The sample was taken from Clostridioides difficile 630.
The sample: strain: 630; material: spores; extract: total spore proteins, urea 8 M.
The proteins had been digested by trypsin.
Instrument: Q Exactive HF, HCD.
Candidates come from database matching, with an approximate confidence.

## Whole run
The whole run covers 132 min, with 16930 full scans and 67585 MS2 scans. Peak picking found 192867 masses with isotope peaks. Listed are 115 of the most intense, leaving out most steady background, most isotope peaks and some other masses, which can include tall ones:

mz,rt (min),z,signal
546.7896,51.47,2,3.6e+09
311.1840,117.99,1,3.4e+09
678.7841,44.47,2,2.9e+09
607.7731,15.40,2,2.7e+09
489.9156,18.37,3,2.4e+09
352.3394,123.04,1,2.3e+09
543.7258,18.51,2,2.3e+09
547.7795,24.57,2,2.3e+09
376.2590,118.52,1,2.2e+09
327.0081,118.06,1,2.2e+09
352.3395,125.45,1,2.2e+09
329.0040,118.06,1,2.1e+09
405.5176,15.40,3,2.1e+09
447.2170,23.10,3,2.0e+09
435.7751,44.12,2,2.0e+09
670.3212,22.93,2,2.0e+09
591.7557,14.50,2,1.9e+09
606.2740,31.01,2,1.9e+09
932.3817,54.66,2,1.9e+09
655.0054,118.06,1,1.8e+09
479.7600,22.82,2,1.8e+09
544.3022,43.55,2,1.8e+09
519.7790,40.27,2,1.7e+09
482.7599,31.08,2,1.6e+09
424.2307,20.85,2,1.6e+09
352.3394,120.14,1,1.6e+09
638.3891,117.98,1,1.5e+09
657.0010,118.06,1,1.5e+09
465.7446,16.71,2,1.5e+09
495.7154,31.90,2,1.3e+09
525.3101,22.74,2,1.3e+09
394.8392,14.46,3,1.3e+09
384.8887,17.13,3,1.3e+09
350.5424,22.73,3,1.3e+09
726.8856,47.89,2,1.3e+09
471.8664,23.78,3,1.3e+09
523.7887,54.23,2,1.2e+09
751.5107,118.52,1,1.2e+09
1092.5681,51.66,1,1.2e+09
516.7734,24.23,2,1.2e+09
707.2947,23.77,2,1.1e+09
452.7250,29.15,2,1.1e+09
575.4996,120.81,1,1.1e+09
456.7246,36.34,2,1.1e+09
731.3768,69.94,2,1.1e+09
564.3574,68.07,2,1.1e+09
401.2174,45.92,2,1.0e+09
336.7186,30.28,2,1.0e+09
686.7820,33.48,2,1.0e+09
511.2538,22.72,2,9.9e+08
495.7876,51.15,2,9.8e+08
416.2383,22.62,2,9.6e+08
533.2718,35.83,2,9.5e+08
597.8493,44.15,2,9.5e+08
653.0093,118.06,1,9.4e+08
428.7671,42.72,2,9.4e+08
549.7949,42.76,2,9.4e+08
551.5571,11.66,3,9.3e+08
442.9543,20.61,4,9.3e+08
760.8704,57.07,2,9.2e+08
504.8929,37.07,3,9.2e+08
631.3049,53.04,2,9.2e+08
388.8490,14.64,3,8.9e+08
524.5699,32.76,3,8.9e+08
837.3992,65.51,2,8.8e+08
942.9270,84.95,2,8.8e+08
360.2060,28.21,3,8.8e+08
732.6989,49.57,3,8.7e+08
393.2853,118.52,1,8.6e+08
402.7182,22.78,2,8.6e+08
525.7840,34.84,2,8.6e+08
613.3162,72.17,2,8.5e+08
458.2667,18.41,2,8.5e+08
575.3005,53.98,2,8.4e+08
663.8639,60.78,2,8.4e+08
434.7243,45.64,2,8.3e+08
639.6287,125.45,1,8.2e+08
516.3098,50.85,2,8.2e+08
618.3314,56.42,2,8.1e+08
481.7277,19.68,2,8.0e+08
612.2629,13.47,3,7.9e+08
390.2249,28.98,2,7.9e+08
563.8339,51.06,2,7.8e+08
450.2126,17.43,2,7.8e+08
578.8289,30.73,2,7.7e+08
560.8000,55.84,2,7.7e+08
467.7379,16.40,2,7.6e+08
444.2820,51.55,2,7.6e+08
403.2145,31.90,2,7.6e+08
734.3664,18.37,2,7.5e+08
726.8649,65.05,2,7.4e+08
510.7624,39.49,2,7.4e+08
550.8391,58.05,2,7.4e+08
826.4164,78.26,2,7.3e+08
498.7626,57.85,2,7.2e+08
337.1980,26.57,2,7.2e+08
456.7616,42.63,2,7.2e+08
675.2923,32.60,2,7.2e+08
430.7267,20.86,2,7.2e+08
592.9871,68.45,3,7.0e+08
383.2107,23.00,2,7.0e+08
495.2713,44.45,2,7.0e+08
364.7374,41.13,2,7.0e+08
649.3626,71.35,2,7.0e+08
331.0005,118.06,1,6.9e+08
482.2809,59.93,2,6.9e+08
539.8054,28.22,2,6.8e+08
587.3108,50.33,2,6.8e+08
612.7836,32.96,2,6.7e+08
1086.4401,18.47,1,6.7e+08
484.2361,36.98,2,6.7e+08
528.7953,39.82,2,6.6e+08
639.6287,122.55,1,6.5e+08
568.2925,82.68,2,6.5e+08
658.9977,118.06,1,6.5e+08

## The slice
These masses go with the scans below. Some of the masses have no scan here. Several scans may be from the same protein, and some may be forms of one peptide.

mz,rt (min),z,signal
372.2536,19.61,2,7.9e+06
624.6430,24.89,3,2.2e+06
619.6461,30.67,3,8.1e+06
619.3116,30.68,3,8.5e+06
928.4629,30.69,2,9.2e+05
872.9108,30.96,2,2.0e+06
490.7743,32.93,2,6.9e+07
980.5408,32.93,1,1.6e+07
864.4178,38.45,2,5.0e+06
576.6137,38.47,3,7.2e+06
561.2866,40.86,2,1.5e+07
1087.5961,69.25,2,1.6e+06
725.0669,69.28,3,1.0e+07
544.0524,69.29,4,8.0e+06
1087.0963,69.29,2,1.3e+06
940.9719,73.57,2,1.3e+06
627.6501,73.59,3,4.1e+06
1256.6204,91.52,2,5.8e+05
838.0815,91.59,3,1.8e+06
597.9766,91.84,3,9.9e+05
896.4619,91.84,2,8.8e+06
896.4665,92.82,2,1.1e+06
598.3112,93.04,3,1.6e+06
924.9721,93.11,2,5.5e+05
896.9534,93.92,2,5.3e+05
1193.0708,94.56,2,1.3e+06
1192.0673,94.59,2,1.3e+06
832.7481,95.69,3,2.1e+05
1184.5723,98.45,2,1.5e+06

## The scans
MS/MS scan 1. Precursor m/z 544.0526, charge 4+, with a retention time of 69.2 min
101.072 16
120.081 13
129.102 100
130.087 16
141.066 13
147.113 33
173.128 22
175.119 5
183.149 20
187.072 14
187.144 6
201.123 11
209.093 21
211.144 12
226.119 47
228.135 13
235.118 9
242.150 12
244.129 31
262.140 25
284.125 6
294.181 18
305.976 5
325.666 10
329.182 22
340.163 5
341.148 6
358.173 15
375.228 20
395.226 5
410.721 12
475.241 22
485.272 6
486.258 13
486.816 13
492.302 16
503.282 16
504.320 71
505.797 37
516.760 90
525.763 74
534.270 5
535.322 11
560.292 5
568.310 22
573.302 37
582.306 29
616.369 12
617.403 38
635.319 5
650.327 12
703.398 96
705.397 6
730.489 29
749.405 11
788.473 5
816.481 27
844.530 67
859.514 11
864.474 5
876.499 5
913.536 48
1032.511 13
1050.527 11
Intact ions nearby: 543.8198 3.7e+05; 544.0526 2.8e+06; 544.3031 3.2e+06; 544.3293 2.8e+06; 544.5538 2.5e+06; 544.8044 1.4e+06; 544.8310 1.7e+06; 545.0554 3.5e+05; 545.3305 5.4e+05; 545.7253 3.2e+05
Marked peaks: [(101.072, "imm. Q"), (129.102, "y1-H2O+"), (130.087, "y1-NH3+"), (147.113, "y1+"), (173.128, "int IS-CO"), (183.149, "int LP-CO"), (187.072, "b2+"), (201.123, "int IS"), (211.144, "int LP"), (235.118, "int PH"), (242.150, "int LQ"), (244.129, "y2-H2O+"), (262.140, "y2+"), (325.666, "b6++"), (329.182, "int SLQ"), (375.228, "y3+"), (395.226, "int PPIS"), (410.721, "b8++"), (475.241, "b9++"), (485.272, "y4-H2O+"), (486.258, "y4-NH3+"), (503.282, "y4+"), (505.797, "y9++"), (516.760, "b10-H2O++"), (525.763, "b10++"), (534.270, "int PHVAE"), (573.302, "b11-H2O++"), (582.306, "b11++"), (616.369, "y5+"), (635.319, "int PHVAET"), (650.327, "b6+"), (703.398, "y6+"), (816.481, "y7+"), (913.536, "y8+"), (1032.511, "b10-H2O+"), (1050.527, "b10+")]
Putative peptide: ADTKPHVAETLPPISLQLDK
ID confidence: 0.99
Lower-ranked matches: n/a
Looks chimeric with: DKNILPLFK (2+, m/z 544.33): y2+ 294.181, b3+ 358.173, y4+ 504.320, y5+ 617.403, y6+ 730.489, y7+ 844.530

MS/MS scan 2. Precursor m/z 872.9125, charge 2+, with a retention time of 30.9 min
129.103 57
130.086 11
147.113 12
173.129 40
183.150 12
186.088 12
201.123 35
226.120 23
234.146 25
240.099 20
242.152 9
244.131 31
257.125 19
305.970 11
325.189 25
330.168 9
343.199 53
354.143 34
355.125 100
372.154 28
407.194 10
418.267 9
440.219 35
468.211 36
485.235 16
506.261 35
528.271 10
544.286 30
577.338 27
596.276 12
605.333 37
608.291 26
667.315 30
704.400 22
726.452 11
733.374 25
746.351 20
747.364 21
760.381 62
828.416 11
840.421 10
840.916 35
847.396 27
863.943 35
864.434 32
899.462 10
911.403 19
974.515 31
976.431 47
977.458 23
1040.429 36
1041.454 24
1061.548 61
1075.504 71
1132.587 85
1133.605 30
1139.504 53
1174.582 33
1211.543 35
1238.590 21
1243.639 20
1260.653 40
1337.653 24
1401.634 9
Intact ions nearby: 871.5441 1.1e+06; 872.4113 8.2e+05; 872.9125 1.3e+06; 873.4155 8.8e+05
Marked peaks: [(226.120, "b2-H2O+"), (244.131, "b2+"), (325.189, "b3-H2O+"), (330.168, "int VET"), (343.199, "b3+"), (506.261, "b4+"), (544.286, "y6-CH4SO+"), (577.338, "a5+"), (605.333, "b5+"), (608.291, "y6+"), (704.400, "b6+"), (746.351, "y8-CH4SO+"), (840.421, "precursor-CH4SO++"), (840.916, "precursor-CH4SO++ M+1"), (847.396, "y9-CH4SO+"), (911.403, "y9+"), (976.431, "y10-CH4SO+"), (1040.429, "y10+"), (1075.504, "y11-CH4SO+"), (1139.504, "y11+"), (1174.582, "y12-CH4SO+"), (1238.590, "y12+"), (1401.634, "y13+")]
Putative peptide: KDVYVVETSDSAAGM[Oxidation]R selected as M+1
ID confidence: 0.90
Lower-ranked matches: n/a

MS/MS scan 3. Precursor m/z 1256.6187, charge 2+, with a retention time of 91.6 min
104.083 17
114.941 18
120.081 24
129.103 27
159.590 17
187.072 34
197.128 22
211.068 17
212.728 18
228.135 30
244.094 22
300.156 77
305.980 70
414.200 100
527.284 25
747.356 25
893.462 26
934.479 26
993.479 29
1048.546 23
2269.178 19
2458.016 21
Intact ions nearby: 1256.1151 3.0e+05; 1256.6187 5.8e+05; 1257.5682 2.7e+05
Marked peaks: [(120.081, "imm. F"), (129.103, "y1-H2O+"), (187.072, "b2+"), (228.135, "int LN"), (244.094, "int EN"), (300.156, "b3+"), (414.200, "b4+"), (527.284, "b5+"), (893.462, "y8+")]
Putative peptide: DALNIPALTGM[Oxidation]YVENPGADMFKK selected as M+1
ID confidence: 0.55
Lower-ranked matches: n/a

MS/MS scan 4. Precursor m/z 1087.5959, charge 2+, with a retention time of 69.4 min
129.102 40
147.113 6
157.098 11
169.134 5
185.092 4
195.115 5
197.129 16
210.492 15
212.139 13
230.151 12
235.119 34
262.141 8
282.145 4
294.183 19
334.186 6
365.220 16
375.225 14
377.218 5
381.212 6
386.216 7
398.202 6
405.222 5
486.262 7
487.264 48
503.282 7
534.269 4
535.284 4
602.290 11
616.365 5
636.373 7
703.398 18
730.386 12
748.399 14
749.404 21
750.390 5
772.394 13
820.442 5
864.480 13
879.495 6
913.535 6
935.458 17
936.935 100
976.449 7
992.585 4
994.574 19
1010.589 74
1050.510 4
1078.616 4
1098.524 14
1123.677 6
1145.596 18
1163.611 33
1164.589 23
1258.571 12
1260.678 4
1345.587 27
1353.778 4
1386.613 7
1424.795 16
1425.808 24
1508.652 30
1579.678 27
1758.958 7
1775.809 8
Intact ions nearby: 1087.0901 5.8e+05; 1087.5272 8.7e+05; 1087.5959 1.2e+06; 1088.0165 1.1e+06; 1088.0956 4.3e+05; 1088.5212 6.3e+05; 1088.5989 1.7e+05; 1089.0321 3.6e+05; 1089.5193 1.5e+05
Marked peaks: [(129.102, "y1-H2O+"), (147.113, "y1+"), (262.141, "y2+"), (334.186, "int PHV"), (375.225, "y3+"), (398.202, "b4-H2O+"), (405.222, "int PHVA"), (486.262, "y4-NH3+"), (503.282, "y4+"), (534.269, "int PHVAE"), (616.365, "y5+"), (636.373, "int PPISLQ"), (703.398, "y6+"), (749.404, "b7+"), (820.442, "b8+"), (879.495, "y16++"), (913.535, "y8+"), (992.585, "y9-H2O+"), (1010.589, "y9+"), (1050.510, "b10+"), (1123.677, "y10+"), (1145.596, "b11-H2O+"), (1163.611, "b11+"), (1260.678, "b12+"), (1353.778, "y12+"), (1424.795, "y13+"), (1425.808, "y13+ M+1")]
Putative peptide: ADTKPHVAETLPPISLQLDK selected as M+1
ID confidence: 0.99
Lower-ranked matches: n/a

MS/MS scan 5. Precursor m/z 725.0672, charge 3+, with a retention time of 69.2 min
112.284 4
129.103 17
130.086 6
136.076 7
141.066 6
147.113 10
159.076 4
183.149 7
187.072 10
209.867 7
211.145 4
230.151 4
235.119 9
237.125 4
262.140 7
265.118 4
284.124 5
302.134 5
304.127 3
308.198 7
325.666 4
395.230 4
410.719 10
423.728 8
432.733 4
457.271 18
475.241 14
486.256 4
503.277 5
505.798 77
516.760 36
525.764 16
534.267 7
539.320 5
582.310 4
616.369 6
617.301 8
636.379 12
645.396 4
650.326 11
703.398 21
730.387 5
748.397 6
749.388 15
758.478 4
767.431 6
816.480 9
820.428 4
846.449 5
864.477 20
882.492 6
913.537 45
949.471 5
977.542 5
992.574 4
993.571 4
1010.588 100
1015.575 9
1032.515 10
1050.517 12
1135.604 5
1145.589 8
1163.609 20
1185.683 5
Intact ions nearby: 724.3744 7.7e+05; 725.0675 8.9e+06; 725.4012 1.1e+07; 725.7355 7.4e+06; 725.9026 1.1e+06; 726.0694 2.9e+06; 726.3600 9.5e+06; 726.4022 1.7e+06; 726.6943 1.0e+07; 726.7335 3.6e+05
The same neutral mass as scan 1, in a different charge state and at about the same time. The peaks in common include scan 1's y1+, y2+, y4+, y5+, y6+, y7+, y8+ and y9++.
Marked peaks: [(129.103, "y1-H2O+"), (130.086, "y1-NH3+"), (147.113, "y1+"), (159.076, "a2+"), (183.149, "int LP-CO"), (187.072, "b2+"), (211.145, "int LP"), (230.151, "int TK"), (235.119, "int PH"), (262.140, "y2+"), (284.124, "int AET-H2O"), (302.134, "int AET"), (308.198, "int LPP"), (325.666, "b6++"), (395.230, "int PPIS"), (410.719, "b8++"), (457.271, "y8++"), (475.241, "b9++"), (486.256, "y4-NH3+"), (503.277, "y4+"), (505.798, "y9++"), (516.760, "b10-H2O++"), (525.764, "b10++"), (534.267, "int PHVAE"), (539.320, "int PISLQ"), (582.310, "b11++"), (616.369, "y5+"), (650.326, "b6+"), (703.398, "y6+"), (749.388, "b7+"), (816.480, "y7+"), (820.428, "b8+"), (913.537, "y8+"), (949.471, "b9+"), (992.574, "y9-H2O+"), (993.571, "y9-NH3+"), (1010.588, "y9+"), (1032.515, "b10-H2O+"), (1050.517, "b10+"), (1135.604, "a11+"), (1145.589, "b11-H2O+"), (1163.609, "b11+")]
Putative peptide: ADTKPHVAETLPPISLQLDK
ID confidence: 0.99
Lower-ranked matches: n/a

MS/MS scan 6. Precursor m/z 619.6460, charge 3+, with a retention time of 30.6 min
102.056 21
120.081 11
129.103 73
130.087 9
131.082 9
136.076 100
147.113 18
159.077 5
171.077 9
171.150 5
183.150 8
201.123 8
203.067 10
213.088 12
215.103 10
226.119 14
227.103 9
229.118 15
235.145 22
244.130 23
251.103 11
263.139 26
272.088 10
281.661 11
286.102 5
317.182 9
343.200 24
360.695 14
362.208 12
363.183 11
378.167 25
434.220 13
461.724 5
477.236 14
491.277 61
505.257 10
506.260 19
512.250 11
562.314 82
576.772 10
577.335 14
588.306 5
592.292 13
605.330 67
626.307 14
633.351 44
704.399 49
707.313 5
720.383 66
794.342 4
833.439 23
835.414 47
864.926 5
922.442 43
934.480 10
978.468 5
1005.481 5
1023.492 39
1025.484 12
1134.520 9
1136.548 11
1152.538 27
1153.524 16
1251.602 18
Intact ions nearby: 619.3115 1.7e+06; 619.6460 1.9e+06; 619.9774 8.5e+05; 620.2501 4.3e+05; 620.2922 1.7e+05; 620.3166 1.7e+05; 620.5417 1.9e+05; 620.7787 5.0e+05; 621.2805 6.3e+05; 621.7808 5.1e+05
Marked peaks: [(102.056, "imm. E"), (129.103, "y1-H2O+"), (130.087, "y1-NH3+"), (131.082, "int SA-CO"), (136.076, "imm. Y"), (147.113, "y1+"), (159.077, "int SA"), (201.123, "int VE-CO"), (203.067, "int SD"), (215.103, "int DV"), (226.119, "b2-H2O+"), (227.103, "b2-NH3+"), (229.118, "int VE"), (235.145, "int VY-CO"), (244.130, "b2+"), (263.139, "int VY"), (281.661, "y5++"), (317.182, "y6++"), (343.200, "b3+"), (360.695, "y7++"), (362.208, "int VYV"), (378.167, "int DVY"), (461.724, "y9++"), (477.236, "int DVYV"), (491.277, "y4+"), (506.260, "b4+"), (512.250, "y10++"), (562.314, "y5+"), (576.772, "y11++"), (577.335, "a5+"), (588.306, "b5-NH3+"), (605.330, "b5+"), (626.307, "y12++"), (633.351, "y6+"), (704.399, "b6+"), (720.383, "y7+"), (833.439, "b7+"), (835.414, "y8+"), (922.442, "y9+"), (934.480, "b8+"), (1005.481, "y10-H2O+"), (1023.492, "y10+"), (1134.520, "y11-H2O+"), (1136.548, "b10+"), (1152.538, "y11+"), (1251.602, "y12+")]
Putative peptide: KDVYVVETSDSAAGMRK selected as M+1
ID confidence: 0.99
Lower-ranked matches: n/a

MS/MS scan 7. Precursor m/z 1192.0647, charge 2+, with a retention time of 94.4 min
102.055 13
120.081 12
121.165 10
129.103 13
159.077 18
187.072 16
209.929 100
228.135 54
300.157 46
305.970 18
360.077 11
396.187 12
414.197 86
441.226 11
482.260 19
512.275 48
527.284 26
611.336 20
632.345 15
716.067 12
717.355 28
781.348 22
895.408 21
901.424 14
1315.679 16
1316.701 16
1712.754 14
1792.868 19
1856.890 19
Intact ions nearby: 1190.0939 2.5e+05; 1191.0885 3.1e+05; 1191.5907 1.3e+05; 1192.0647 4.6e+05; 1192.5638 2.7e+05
Marked peaks: [(102.055, "imm. E"), (120.081, "imm. F"), (129.103, "y1-H2O+"), (159.077, "a2+"), (187.072, "b2+"), (300.157, "b3+"), (396.187, "b4-H2O+"), (414.197, "b4+"), (527.284, "b5+"), (717.355, "y7-CH4SO+"), (781.348, "y7+"), (895.408, "y8+"), (1792.868, "y17-CH4SO+"), (1856.890, "y17+")]
Putative peptide: DALNIPALTGMYVENPGADM[Oxidation]FK
ID confidence: 0.90
Lower-ranked matches: n/a

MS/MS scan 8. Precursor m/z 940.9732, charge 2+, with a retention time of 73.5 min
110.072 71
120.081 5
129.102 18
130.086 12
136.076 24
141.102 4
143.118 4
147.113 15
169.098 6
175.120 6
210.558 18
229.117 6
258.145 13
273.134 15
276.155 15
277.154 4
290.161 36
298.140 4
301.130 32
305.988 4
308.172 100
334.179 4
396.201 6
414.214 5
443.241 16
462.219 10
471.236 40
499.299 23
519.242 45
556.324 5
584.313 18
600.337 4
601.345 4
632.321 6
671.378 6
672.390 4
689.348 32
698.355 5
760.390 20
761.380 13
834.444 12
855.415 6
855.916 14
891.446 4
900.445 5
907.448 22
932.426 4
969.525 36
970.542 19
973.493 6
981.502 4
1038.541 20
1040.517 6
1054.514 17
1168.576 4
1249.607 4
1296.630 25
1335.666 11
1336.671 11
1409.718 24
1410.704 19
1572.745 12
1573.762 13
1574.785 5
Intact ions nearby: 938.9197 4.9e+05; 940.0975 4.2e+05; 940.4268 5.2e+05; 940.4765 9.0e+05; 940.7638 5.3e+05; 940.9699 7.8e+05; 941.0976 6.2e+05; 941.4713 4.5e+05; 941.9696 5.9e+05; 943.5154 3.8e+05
Marked peaks: [(110.072, "imm. H"), (120.081, "imm. F"), (129.102, "y1-H2O+"), (130.086, "y1-NH3+"), (136.076, "imm. Y"), (143.118, "a2+"), (147.113, "y1+"), (258.145, "y2-H2O+"), (273.134, "int HY-CO"), (276.155, "y2+"), (277.154, "int YI"), (290.161, "b3-H2O+"), (301.130, "int HY"), (308.172, "b3+"), (414.214, "int HYI"), (443.241, "a4+"), (462.219, "y4+"), (471.236, "b4+"), (519.242, "y5+"), (556.324, "a5+"), (584.313, "b5+"), (632.321, "y6+"), (689.348, "y7+"), (698.355, "b6+"), (760.390, "y8+"), (855.415, "y15++"), (855.916, "y15++ M+1"), (907.448, "y9+"), (973.493, "b8+"), (1054.514, "y10+"), (1296.630, "y12+"), (1409.718, "y13+"), (1572.745, "y14+")]
Putative peptide: AVHYINQFFAGIGGEEK selected as M+1
ID confidence: 0.99
Lower-ranked matches: n/a

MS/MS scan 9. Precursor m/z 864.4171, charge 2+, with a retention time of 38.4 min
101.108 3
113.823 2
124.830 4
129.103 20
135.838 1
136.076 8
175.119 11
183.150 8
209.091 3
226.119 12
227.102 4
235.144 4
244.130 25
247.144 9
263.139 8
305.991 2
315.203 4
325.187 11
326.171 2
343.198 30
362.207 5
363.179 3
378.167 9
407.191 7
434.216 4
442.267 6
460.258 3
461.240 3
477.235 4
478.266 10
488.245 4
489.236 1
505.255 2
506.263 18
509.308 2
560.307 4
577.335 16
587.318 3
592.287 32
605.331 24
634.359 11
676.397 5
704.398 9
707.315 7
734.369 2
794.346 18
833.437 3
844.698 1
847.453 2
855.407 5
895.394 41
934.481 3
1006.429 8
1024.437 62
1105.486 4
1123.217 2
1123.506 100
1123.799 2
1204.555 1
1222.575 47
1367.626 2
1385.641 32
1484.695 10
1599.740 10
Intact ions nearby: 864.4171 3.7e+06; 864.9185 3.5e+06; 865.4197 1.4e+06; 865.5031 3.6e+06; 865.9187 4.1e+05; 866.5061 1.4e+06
Marked peaks: [(101.108, "a1+"), (136.076, "imm. Y"), (175.119, "y1+"), (226.119, "b2-H2O+"), (227.102, "b2-NH3+"), (235.144, "int VY-CO"), (244.130, "b2+"), (263.139, "int VY"), (315.203, "a3+"), (325.187, "b3-H2O+"), (326.171, "b3-NH3+"), (343.198, "b3+"), (362.207, "int VYV"), (363.179, "y3+"), (378.167, "int DVY"), (434.216, "y4+"), (477.235, "int DVYV"), (478.266, "a4+"), (489.236, "b4-NH3+"), (505.255, "y5+"), (506.263, "b4+"), (577.335, "a5+"), (587.318, "b5-H2O+"), (592.287, "y6+"), (605.331, "b5+"), (704.398, "b6+"), (707.315, "y7+"), (794.346, "y8+"), (833.437, "b7+"), (855.407, "precursor-H2O++"), (895.394, "y9+"), (934.481, "b8+"), (1006.429, "y10-H2O+"), (1024.437, "y10+"), (1105.486, "y11-H2O+"), (1123.506, "y11+"), (1204.555, "y12-H2O+"), (1222.575, "y12+"), (1367.626, "y13-H2O+"), (1385.641, "y13+"), (1484.695, "y14+"), (1599.740, "y15+")]
Putative peptide: KDVYVVETSDSAAGMR
ID confidence: 0.99
Lower-ranked matches: n/a

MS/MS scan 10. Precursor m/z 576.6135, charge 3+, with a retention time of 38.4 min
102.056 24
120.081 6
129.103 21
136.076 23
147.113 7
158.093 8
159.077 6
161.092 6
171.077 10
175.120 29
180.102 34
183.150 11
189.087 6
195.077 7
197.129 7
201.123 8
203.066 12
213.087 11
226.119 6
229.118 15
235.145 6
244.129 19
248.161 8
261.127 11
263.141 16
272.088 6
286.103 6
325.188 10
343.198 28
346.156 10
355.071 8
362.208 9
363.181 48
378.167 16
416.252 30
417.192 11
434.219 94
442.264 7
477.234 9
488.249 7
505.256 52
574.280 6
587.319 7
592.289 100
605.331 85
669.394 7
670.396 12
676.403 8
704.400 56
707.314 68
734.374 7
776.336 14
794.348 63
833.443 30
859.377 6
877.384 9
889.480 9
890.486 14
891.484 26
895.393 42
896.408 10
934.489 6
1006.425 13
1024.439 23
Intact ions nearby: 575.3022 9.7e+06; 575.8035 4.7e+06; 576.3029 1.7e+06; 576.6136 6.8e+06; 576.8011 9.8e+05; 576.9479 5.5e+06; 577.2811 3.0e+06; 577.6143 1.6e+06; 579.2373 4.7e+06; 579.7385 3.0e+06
Same neutral mass as scan 9, at another charge and at about the same time. The peaks in common include that scan's y3+, y4+, y5+, y6+, y7+, y8+, y9+ and y10+.
Marked peaks: [(102.056, "imm. E"), (136.076, "imm. Y"), (158.093, "y1-NH3+"), (159.077, "int SA"), (161.092, "int TS-CO"), (171.077, "int TS-H2O"), (175.120, "y1+"), (189.087, "int TS"), (201.123, "int VE-CO"), (203.066, "int SD"), (226.119, "b2-H2O+"), (229.118, "int VE"), (235.145, "int VY-CO"), (244.129, "b2+"), (263.141, "int VY"), (325.188, "b3-H2O+"), (343.198, "b3+"), (346.156, "y3-NH3+"), (362.208, "int VYV"), (363.181, "y3+"), (378.167, "int DVY"), (417.192, "y4-NH3+"), (434.219, "y4+"), (477.234, "int DVYV"), (488.249, "b4-H2O+"), (505.256, "y5+"), (574.280, "y6-H2O+"), (587.319, "b5-H2O+"), (592.289, "y6+"), (605.331, "b5+"), (676.403, "a6+"), (704.400, "b6+"), (707.314, "y7+"), (776.336, "y8-H2O+"), (794.348, "y8+"), (833.443, "b7+"), (877.384, "y9-H2O+"), (895.393, "y9+"), (934.489, "b8+"), (1006.425, "y10-H2O+"), (1024.439, "y10+")]
Putative peptide: KDVYVVETSDSAAGMR
ID confidence: 0.99
Lower-ranked matches: n/a

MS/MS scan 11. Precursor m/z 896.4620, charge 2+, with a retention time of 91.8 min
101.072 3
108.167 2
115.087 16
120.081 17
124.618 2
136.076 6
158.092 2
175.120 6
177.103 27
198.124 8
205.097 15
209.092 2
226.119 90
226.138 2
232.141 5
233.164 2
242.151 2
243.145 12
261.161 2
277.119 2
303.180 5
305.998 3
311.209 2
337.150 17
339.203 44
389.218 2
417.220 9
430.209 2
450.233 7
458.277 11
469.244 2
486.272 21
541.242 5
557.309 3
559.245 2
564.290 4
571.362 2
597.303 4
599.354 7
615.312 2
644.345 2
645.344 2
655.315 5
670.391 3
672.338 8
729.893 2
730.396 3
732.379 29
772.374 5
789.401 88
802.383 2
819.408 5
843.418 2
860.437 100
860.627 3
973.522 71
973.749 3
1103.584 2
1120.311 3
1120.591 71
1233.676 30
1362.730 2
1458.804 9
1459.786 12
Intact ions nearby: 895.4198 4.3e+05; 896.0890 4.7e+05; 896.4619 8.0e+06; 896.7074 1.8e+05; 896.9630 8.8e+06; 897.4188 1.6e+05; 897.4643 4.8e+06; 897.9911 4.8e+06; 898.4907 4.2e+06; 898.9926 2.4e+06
Marked peaks: [(101.072, "imm. Q"), (120.081, "imm. F"), (158.092, "y1-NH3+"), (175.120, "y1+"), (177.103, "a2+"), (198.124, "int PQ-CO"), (205.097, "b2+"), (226.119, "int PQ"), (232.141, "y2+"), (233.164, "int LF-CO"), (242.151, "int QL"), (261.161, "int LF"), (277.119, "int FE"), (303.180, "y3+"), (339.203, "int PQL"), (389.218, "int QLF"), (417.220, "y4+"), (430.209, "int PAFN"), (486.272, "int PQLF"), (541.242, "b5-H2O+"), (559.245, "b5+"), (564.290, "y5+"), (599.354, "int PQLFI"), (644.345, "a6+"), (655.315, "b6-NH3+"), (670.391, "int PQLFIA"), (672.338, "b6+"), (729.893, "y14++"), (730.396, "y14++ M+1"), (732.379, "y7+"), (772.374, "y8-NH3+"), (789.401, "y8+"), (802.383, "b7-NH3+"), (819.408, "b7+"), (843.418, "y9-NH3+"), (860.437, "y9+"), (973.522, "y10+"), (1120.591, "y11+"), (1233.676, "y12+")]
Putative peptide: GFEPQLFIAGPAFNAGR
ID confidence: 0.99
Lower-ranked matches: n/a

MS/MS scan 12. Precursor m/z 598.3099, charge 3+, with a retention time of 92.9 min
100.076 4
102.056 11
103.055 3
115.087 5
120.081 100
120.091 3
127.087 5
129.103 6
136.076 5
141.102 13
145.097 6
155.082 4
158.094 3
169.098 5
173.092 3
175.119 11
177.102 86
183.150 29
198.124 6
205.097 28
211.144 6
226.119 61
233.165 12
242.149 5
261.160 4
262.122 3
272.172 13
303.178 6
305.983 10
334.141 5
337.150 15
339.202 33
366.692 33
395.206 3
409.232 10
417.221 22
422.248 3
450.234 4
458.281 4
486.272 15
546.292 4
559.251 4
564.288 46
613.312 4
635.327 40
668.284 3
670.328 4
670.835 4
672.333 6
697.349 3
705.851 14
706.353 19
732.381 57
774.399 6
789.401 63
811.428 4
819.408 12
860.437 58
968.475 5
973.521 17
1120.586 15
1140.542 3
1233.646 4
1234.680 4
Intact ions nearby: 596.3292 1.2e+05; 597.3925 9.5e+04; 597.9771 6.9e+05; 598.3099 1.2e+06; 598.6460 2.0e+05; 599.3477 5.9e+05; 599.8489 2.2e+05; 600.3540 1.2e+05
Marked peaks: [(102.056, "imm. E"), (120.081, "imm. F"), (127.087, "int GP-CO"), (141.102, "int PA-CO"), (155.082, "int GP"), (158.094, "y1-NH3+"), (169.098, "int PA"), (175.119, "y1+"), (177.102, "a2+"), (198.124, "int PQ-CO"), (205.097, "b2+"), (226.119, "int PQ"), (233.165, "int LF-CO"), (242.149, "int QL"), (261.160, "int LF"), (303.178, "y3+"), (334.141, "b3+"), (339.202, "int PQL"), (366.692, "y7++"), (395.206, "y8++"), (417.221, "y4+"), (486.272, "int PQLF"), (559.251, "b5+"), (564.288, "y5+"), (635.327, "y6+"), (672.333, "b6+"), (732.381, "y7+"), (789.401, "y8+"), (819.408, "b7+"), (860.437, "y9+"), (973.521, "y10+"), (1120.586, "y11+")]
Putative peptide: GFEPQLFIAGPAFNAGR selected as M+1
ID confidence: 0.99
Lower-ranked matches: n/a

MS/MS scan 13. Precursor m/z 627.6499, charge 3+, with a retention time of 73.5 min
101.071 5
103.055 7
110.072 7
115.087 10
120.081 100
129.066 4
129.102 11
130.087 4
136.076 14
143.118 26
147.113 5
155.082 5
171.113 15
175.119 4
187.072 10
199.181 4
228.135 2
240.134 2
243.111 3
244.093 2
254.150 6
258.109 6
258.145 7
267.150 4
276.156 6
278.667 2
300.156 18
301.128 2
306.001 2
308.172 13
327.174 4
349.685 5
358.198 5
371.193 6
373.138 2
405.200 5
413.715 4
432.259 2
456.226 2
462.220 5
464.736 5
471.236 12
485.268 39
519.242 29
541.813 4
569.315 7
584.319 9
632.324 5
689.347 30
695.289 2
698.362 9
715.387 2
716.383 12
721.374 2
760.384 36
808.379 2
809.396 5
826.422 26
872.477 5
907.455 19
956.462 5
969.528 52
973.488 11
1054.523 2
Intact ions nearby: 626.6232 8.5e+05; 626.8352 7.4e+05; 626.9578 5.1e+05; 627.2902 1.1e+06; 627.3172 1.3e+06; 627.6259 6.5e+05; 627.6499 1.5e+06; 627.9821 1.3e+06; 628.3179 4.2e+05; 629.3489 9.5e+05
Marked peaks: [(101.071, "imm. Q"), (110.072, "imm. H"), (120.081, "imm. F"), (129.066, "int AG"), (129.102, "y1-H2O+"), (130.087, "y1-NH3+"), (136.076, "imm. Y"), (143.118, "a2+"), (147.113, "y1+"), (171.113, "b2+"), (187.072, "int GE"), (228.135, "int IN"), (243.111, "int NQ"), (244.093, "int GGE"), (258.145, "y2-H2O+"), (276.156, "y2+"), (301.128, "int HY"), (308.172, "b3+"), (349.685, "b6++"), (373.138, "int GGEE"), (405.200, "y3+"), (413.715, "b7++"), (462.220, "y4+"), (471.236, "b4+"), (519.242, "y5+"), (584.319, "b5+"), (632.324, "y6+"), (689.347, "y7+"), (698.362, "b6+"), (760.384, "y8+"), (809.396, "b7-NH3+"), (826.422, "b7+"), (907.455, "y9+"), (956.462, "b8-NH3+"), (973.488, "b8+"), (1054.523, "y10+")]
Putative peptide: AVHYINQFFAGIGGEEK selected as M+1
ID confidence: 0.99
Lower-ranked matches: n/a

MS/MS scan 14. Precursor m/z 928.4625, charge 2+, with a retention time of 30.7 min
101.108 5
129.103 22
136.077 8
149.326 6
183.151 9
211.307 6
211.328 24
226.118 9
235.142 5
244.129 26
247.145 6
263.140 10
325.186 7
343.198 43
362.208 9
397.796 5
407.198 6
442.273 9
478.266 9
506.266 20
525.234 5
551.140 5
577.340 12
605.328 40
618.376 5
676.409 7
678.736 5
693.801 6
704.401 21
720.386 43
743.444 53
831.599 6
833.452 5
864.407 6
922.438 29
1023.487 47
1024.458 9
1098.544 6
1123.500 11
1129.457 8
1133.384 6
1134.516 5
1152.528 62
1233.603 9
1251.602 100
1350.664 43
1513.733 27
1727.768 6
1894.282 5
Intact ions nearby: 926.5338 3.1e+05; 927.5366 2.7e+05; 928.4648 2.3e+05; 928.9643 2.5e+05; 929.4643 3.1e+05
Relative to scan 9, the neutral mass is about 128.09 Da heavier. Recurring here: that scan's b2+, b3+, b4+, b5+, b6+ and b7+. Moved by the same mass: scan 9's y6+ to 720.386 (y7+ here), y8+ to 922.438 (y9+ here), y9+ to 1023.487 (y10+ here), y10+ to 1152.528 (y11+ here), y11+ to 1251.602 (y12+ here).
Marked peaks: [(101.108, "a1+"), (129.103, "y1-H2O+"), (136.077, "imm. Y"), (226.118, "b2-H2O+"), (244.129, "b2+"), (263.140, "int VY"), (325.186, "b3-H2O+"), (343.198, "b3+"), (362.208, "int VYV"), (478.266, "a4+"), (506.266, "b4+"), (605.328, "b5+"), (704.401, "b6+"), (720.386, "y7+"), (833.452, "b7+"), (864.407, "y16++"), (922.438, "y9+"), (1023.487, "y10+"), (1134.516, "y11-H2O+"), (1152.528, "y11+"), (1233.603, "y12-H2O+"), (1251.602, "y12+"), (1350.664, "y13+"), (1513.733, "y14+")]
Putative peptide: KDVYVVETSDSAAGMRK
ID confidence: 0.99
Lower-ranked matches: n/a

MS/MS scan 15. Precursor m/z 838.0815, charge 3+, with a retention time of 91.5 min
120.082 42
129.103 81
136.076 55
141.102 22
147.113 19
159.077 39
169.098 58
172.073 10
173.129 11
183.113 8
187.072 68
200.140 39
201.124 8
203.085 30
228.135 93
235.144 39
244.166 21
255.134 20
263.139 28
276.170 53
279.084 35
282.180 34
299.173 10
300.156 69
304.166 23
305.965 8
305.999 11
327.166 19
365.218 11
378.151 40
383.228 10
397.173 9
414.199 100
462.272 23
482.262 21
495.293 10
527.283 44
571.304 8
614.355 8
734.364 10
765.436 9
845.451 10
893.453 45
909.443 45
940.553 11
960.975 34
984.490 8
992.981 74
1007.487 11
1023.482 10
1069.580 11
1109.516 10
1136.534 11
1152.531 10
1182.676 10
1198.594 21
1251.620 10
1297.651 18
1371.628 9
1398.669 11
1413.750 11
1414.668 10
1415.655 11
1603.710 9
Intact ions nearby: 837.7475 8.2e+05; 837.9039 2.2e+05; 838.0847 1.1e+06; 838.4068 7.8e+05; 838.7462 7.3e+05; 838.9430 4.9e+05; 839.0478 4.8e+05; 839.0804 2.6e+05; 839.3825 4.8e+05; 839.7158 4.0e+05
Marked peaks: [(120.082, "imm. F"), (129.103, "y1-H2O+"), (136.076, "imm. Y"), (147.113, "y1+"), (159.077, "a2+"), (187.072, "b2+"), (282.180, "int IPA"), (299.173, "int ALN"), (300.156, "b3+"), (383.228, "int PALT"), (397.173, "b4-NH3+"), (414.199, "b4+"), (527.283, "b5+"), (845.451, "y8-CH4SO+"), (909.443, "y8+"), (960.975, "y18-CH4SO++"), (992.981, "y18++"), (1152.531, "y10+"), (1198.594, "y22++"), (1414.668, "y12+")]
Putative peptide: DALNIPALTGMYVENPGADM[Oxidation]FKK selected as M+1
ID confidence: 0.65
Lower-ranked matches: DALNIPALTGM[Oxidation]YVENPGADMFKK selected as M+1 (0.35)
The doubt is over which residue is modified.

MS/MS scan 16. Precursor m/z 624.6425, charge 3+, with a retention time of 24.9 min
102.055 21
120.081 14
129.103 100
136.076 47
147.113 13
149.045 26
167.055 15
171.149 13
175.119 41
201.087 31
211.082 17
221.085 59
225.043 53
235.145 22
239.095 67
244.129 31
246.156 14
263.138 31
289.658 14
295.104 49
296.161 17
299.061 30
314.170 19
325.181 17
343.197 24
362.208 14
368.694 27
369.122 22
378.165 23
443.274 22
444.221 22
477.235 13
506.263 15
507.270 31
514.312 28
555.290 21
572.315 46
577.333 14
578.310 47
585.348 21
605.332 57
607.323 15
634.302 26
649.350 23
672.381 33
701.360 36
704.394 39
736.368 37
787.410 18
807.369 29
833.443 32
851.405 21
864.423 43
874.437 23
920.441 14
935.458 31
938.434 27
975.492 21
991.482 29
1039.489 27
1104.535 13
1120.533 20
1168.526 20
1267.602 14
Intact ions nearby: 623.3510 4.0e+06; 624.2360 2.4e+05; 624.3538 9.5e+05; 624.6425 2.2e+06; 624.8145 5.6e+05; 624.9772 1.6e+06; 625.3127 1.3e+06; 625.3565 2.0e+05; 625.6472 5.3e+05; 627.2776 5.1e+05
Against scan 14, this peptide measures about 16.00 Da heavier. The peaks in common include that scan's b2+, b3+, b4+, b5+, b6+ and b7+. Shifted by that mass: that scan's y7+ to 736.368, y9+ to 938.434, y10+ to 1039.489, y11+ to 1168.526, y12+ to 1267.602.
Marked peaks: [(102.055, "imm. E"), (129.103, "y1-H2O+"), (136.076, "imm. Y"), (147.113, "y1+"), (244.129, "b2+"), (289.658, "y5++"), (325.181, "y6++"), (343.197, "b3+"), (362.208, "int VYV"), (368.694, "y7++"), (378.165, "int DVY"), (443.274, "y4-CH4SO+"), (477.235, "int DVYV"), (506.263, "b4+"), (507.270, "y4+"), (514.312, "y5-CH4SO+"), (577.333, "a5+"), (578.310, "y5+"), (585.348, "y6-CH4SO+"), (605.332, "b5+"), (634.302, "y12++"), (649.350, "y6+"), (672.381, "y7-CH4SO+"), (704.394, "b6+"), (736.368, "y7+"), (787.410, "y8-CH4SO+"), (833.443, "b7+"), (851.405, "y8+"), (874.437, "y9-CH4SO+"), (920.441, "y9-H2O+"), (938.434, "y9+"), (975.492, "y10-CH4SO+"), (1039.489, "y10+"), (1104.535, "y11-CH4SO+"), (1168.526, "y11+"), (1267.602, "y12+")]
Putative peptide: KDVYVVETSDSAAGM[Oxidation]RK
ID confidence: 0.99
Lower-ranked matches: n/a

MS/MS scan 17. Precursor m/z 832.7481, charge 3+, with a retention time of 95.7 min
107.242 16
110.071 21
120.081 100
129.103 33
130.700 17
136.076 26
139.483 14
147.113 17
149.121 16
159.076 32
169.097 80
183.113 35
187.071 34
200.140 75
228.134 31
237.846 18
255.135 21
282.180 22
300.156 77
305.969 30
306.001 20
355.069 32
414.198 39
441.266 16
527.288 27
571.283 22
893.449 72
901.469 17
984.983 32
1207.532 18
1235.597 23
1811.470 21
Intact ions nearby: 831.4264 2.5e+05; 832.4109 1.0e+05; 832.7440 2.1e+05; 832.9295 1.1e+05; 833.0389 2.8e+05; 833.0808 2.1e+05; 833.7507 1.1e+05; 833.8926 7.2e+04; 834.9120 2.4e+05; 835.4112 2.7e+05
Marked peaks: [(120.081, "imm. F"), (129.103, "y1-H2O+"), (136.076, "imm. Y"), (147.113, "y1+"), (159.076, "a2+"), (169.097, "int PA"), (187.071, "b2+"), (200.140, "int LN-CO"), (228.134, "int LN"), (282.180, "int IPA"), (300.156, "b3+"), (414.198, "b4+"), (527.288, "b5+"), (893.449, "y8+"), (984.983, "y18++")]
Putative peptide: DALNIPALTGMYVENPGADMFKK selected as M+1
ID confidence: 0.90
Lower-ranked matches: n/a

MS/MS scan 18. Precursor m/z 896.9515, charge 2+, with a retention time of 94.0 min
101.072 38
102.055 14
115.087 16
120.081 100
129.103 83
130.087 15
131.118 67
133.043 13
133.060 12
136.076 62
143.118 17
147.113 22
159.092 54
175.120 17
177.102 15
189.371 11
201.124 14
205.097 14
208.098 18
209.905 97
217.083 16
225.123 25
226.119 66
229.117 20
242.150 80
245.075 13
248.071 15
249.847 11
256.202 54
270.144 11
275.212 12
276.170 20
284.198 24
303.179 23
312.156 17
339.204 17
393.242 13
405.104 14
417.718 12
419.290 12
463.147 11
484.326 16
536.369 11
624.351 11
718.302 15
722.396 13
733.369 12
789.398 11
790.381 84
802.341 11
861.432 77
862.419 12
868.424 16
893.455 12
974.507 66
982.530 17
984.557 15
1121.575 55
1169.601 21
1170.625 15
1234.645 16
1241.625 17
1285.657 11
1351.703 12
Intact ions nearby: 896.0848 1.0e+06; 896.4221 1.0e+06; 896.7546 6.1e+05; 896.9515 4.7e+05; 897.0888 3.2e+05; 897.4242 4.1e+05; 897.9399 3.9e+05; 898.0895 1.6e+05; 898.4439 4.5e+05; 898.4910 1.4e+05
Compared with scan 11, this peptide measures about 0.98 Da heavier. Recurring here: scan 11's b2+, y1+ and y3+. Shifted by that mass: scan 11's y7+ to 733.369, y8+ to 790.381, y9+ to 861.432, y10+ to 974.507, y11+ to 1121.575.
Marked peaks: [(101.072, "imm. Q"), (102.055, "imm. E"), (120.081, "imm. F"), (175.120, "y1+"), (177.102, "a2+"), (205.097, "b2+"), (226.119, "int AGP"), (242.150, "int IAG"), (303.179, "y3+"), (339.204, "int PQL"), (733.369, "y7+"), (790.381, "y8+"), (861.432, "y9+"), (974.507, "y10+"), (1121.575, "y11+"), (1234.645, "y12+")]
Putative peptide: GFEPQLFIAGPAFN[Deamidated]AGR
ID confidence: 0.95
Lower-ranked matches: n/a

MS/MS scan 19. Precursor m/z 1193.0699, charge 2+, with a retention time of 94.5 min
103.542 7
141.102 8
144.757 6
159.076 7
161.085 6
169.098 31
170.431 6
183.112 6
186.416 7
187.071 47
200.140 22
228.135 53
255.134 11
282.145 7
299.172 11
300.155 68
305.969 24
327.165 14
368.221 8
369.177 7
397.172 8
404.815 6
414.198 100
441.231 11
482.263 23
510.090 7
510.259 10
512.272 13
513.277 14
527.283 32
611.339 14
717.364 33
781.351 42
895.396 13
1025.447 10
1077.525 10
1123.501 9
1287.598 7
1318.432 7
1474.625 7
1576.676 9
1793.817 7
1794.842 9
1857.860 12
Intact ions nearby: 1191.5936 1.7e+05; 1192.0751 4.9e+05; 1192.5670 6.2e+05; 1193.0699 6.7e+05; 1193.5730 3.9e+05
Marked peaks: [(141.102, "int PA-CO"), (159.076, "a2+"), (169.098, "int PA"), (187.071, "b2+"), (200.140, "int LN-CO"), (228.135, "int LN"), (282.145, "b3-H2O+"), (299.172, "int ALN"), (300.155, "b3+"), (397.172, "b4-NH3+"), (414.198, "b4+"), (510.259, "b5-NH3+"), (527.283, "b5+"), (781.351, "y7+"), (895.396, "y8+"), (1123.501, "y10+"), (1474.625, "y13+")]
Putative peptide: DALNIPALTGMYVENPGADM[Oxidation]FK selected as M+2
ID confidence: 0.90
Lower-ranked matches: n/a

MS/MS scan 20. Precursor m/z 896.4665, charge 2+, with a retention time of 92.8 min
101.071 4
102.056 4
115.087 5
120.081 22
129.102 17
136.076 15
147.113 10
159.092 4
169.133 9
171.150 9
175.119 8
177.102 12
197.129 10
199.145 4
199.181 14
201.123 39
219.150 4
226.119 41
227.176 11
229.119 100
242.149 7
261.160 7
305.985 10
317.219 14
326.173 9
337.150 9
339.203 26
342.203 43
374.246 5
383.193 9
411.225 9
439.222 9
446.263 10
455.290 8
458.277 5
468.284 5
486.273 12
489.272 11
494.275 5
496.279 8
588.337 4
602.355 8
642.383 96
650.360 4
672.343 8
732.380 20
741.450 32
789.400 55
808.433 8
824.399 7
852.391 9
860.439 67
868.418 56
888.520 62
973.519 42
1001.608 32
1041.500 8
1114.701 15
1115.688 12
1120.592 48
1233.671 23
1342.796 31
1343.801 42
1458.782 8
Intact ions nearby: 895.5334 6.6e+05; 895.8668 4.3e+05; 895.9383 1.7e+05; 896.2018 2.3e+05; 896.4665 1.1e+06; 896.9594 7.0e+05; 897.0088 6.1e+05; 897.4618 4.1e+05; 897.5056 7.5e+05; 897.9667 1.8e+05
The same precursor as scan 11. The peaks in common include that scan's b6+, y1+, y7+, y8+, y9+, y10+, y11+ and y12+.
Marked peaks: [(101.071, "imm. Q"), (102.056, "imm. E"), (120.081, "imm. F"), (175.119, "y1+"), (177.102, "a2+"), (226.119, "int AGP"), (242.149, "int IAG"), (339.203, "int PQL"), (374.246, "int LFI"), (486.273, "int PQLF"), (672.343, "b6+"), (732.380, "y7+"), (789.400, "y8+"), (860.439, "y9+"), (973.519, "y10+"), (1120.592, "y11+"), (1233.671, "y12+"), (1458.782, "y14+")]
Putative peptide: GFEPQLFIAGPAFNAGR
ID confidence: 0.99
Lower-ranked matches: n/a

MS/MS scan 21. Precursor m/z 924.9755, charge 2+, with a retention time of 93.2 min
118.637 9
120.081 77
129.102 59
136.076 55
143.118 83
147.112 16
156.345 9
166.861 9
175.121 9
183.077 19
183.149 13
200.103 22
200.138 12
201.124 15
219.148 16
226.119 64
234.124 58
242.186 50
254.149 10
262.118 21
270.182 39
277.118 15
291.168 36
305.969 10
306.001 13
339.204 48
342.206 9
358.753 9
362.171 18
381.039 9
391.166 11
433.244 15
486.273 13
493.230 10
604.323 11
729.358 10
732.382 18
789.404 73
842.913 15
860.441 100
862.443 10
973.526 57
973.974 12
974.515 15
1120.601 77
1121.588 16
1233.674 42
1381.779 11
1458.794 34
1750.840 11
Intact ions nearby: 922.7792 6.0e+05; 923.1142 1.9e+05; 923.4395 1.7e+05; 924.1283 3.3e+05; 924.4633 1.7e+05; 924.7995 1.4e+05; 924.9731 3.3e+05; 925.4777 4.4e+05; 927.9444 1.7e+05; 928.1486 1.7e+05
Against scan 20, the neutral mass is about 57.02 Da heavier. Shared peaks include that scan's y1+, y7+, y8+, y9+, y10+, y11+, y12+ and y14+. Shifted by that mass: scan 20's b6+ to 729.358.
Marked peaks: [(120.081, "imm. F"), (175.121, "y1+"), (226.119, "int PQ"), (234.124, "a2+"), (262.118, "b2+"), (277.118, "int FE"), (339.204, "int PQL"), (391.166, "b3+"), (486.273, "int PQLF"), (729.358, "b6+"), (732.382, "y7+"), (789.404, "y8+"), (860.441, "y9+"), (973.526, "y10+"), (1120.601, "y11+"), (1233.674, "y12+"), (1458.794, "y14+")]
Putative peptide: [Carbamidomethyl]-GFEPQLFIAGPAFNAGR
ID confidence: 0.55
Lower-ranked matches: n/a

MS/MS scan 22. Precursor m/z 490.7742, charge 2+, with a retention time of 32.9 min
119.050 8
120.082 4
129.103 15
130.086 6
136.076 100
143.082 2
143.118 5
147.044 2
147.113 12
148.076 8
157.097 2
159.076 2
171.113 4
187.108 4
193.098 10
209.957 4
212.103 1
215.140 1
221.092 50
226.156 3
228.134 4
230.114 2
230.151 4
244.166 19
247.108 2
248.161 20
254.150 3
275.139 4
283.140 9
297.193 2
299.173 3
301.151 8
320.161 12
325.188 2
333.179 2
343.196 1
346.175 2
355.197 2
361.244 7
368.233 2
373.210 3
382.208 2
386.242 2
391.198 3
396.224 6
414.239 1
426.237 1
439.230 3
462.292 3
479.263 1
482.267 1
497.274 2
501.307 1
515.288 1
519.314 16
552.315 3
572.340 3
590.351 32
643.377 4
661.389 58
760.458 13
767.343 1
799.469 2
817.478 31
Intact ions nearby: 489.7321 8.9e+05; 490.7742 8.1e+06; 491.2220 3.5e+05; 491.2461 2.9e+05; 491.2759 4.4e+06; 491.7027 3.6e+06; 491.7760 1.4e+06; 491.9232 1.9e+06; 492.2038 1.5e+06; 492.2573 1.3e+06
Marked peaks: [(129.103, "y1-H2O+"), (130.086, "y1-NH3+"), (136.076, "imm. Y"), (143.082, "int AA"), (143.118, "int VA-CO"), (147.113, "y1+"), (157.097, "int GV"), (159.076, "int GT"), (171.113, "int VA"), (193.098, "a2+"), (212.103, "int AGT-H2O"), (215.140, "int TI"), (221.092, "b2+"), (228.134, "int GVA"), (230.114, "int AGT"), (230.151, "y2-H2O+"), (248.161, "y2+"), (299.173, "int GVAA"), (301.151, "int AAGT"), (320.161, "b3+"), (343.196, "int AGTI"), (361.244, "y3+"), (373.210, "int GTIT"), (391.198, "b4+"), (462.292, "y4+"), (482.267, "precursor-NH3++"), (501.307, "y5-H2O+"), (519.314, "y5+"), (572.340, "y6-H2O+"), (590.351, "y6+"), (643.377, "y7-H2O+"), (661.389, "y7+"), (760.458, "y8+"), (799.469, "y9-H2O+"), (817.478, "y9+")]
Putative peptide: YGVAAGTITK
ID confidence: 0.99
Lower-ranked matches: n/a

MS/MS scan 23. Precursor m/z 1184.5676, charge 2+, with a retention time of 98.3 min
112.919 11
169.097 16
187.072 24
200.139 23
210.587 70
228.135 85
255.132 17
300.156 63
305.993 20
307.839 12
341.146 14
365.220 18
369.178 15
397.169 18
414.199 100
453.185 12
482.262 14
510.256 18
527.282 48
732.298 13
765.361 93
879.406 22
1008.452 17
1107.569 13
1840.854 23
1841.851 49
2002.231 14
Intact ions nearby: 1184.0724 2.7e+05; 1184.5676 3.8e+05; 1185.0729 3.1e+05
Marked peaks: [(169.097, "int PA"), (187.072, "b2+"), (200.139, "int LN-CO"), (228.135, "int LN"), (300.156, "b3+"), (341.146, "int ENP"), (397.169, "b4-NH3+"), (414.199, "b4+"), (510.256, "b5-NH3+"), (527.282, "b5+"), (765.361, "y7+"), (879.406, "y8+"), (1008.452, "y9+"), (1840.854, "y17+"), (1841.851, "y17+ M+1")]
Putative peptide: DALNIPALTGMYVENPGADMFK selected as M+1
ID confidence: 0.90
Lower-ranked matches: n/a

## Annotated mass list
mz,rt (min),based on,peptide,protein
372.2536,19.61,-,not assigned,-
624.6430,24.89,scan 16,KDVYVVETSDSAAGM[Oxidation]RK,grdB
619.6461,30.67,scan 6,KDVYVVETSDSAAGMRK selected as M+1,grdB
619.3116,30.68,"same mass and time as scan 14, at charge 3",KDVYVVETSDSAAGMRK,grdB
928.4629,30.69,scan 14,KDVYVVETSDSAAGMRK,grdB
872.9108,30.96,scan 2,KDVYVVETSDSAAGM[Oxidation]R selected as M+1,grdB
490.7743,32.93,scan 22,YGVAAGTITK,grdB
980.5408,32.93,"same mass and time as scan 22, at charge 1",YGVAAGTITK,grdB
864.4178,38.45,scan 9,KDVYVVETSDSAAGMR,grdB
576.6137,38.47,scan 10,KDVYVVETSDSAAGMR,grdB
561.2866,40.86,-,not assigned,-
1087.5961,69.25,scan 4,ADTKPHVAETLPPISLQLDK selected as M+1,grdB
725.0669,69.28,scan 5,ADTKPHVAETLPPISLQLDK,grdB
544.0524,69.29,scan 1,ADTKPHVAETLPPISLQLDK,grdB
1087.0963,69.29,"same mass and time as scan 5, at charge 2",ADTKPHVAETLPPISLQLDK,grdB
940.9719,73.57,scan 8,AVHYINQFFAGIGGEEK selected as M+1,grdB
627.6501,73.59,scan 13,AVHYINQFFAGIGGEEK selected as M+1,grdB
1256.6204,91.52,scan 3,DALNIPALTGM[Oxidation]YVENPGADMFKK selected as M+1 (uncertain),"grdB, if the peptide is right"
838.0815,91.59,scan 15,DALNIPALTGMYVENPGADM[Oxidation]FKK selected as M+1 (site uncertain),grdB
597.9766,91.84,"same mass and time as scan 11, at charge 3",GFEPQLFIAGPAFNAGR,grdB
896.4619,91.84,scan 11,GFEPQLFIAGPAFNAGR,grdB
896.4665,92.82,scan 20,GFEPQLFIAGPAFNAGR,grdB
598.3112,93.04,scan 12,GFEPQLFIAGPAFNAGR selected as M+1,grdB
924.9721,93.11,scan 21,[Carbamidomethyl]-GFEPQLFIAGPAFNAGR (uncertain),"grdB, if the peptide is right"
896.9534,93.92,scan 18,GFEPQLFIAGPAFN[Deamidated]AGR,grdB
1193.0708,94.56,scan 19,DALNIPALTGMYVENPGADM[Oxidation]FK selected as M+2,grdB
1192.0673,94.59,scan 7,DALNIPALTGMYVENPGADM[Oxidation]FK,grdB
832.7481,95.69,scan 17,DALNIPALTGMYVENPGADMFKK selected as M+1,grdB
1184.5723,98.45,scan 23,DALNIPALTGMYVENPGADMFK selected as M+1,grdB

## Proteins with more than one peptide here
- Scans 1, 2, 4, 5, 6, 7, 8, 9, 10, 11, 12, 13, 14, 15, 16, 17, 18, 19, 20, 22 and 23: 8 peptides of Glycine reductase complex component B gamma subunit (Selenocysteine) (grdB, Q185M3). These scans cover residues 6-42, 78-104 and 108-146 of its 436 residues. Scans 3 and 21 may belong here too.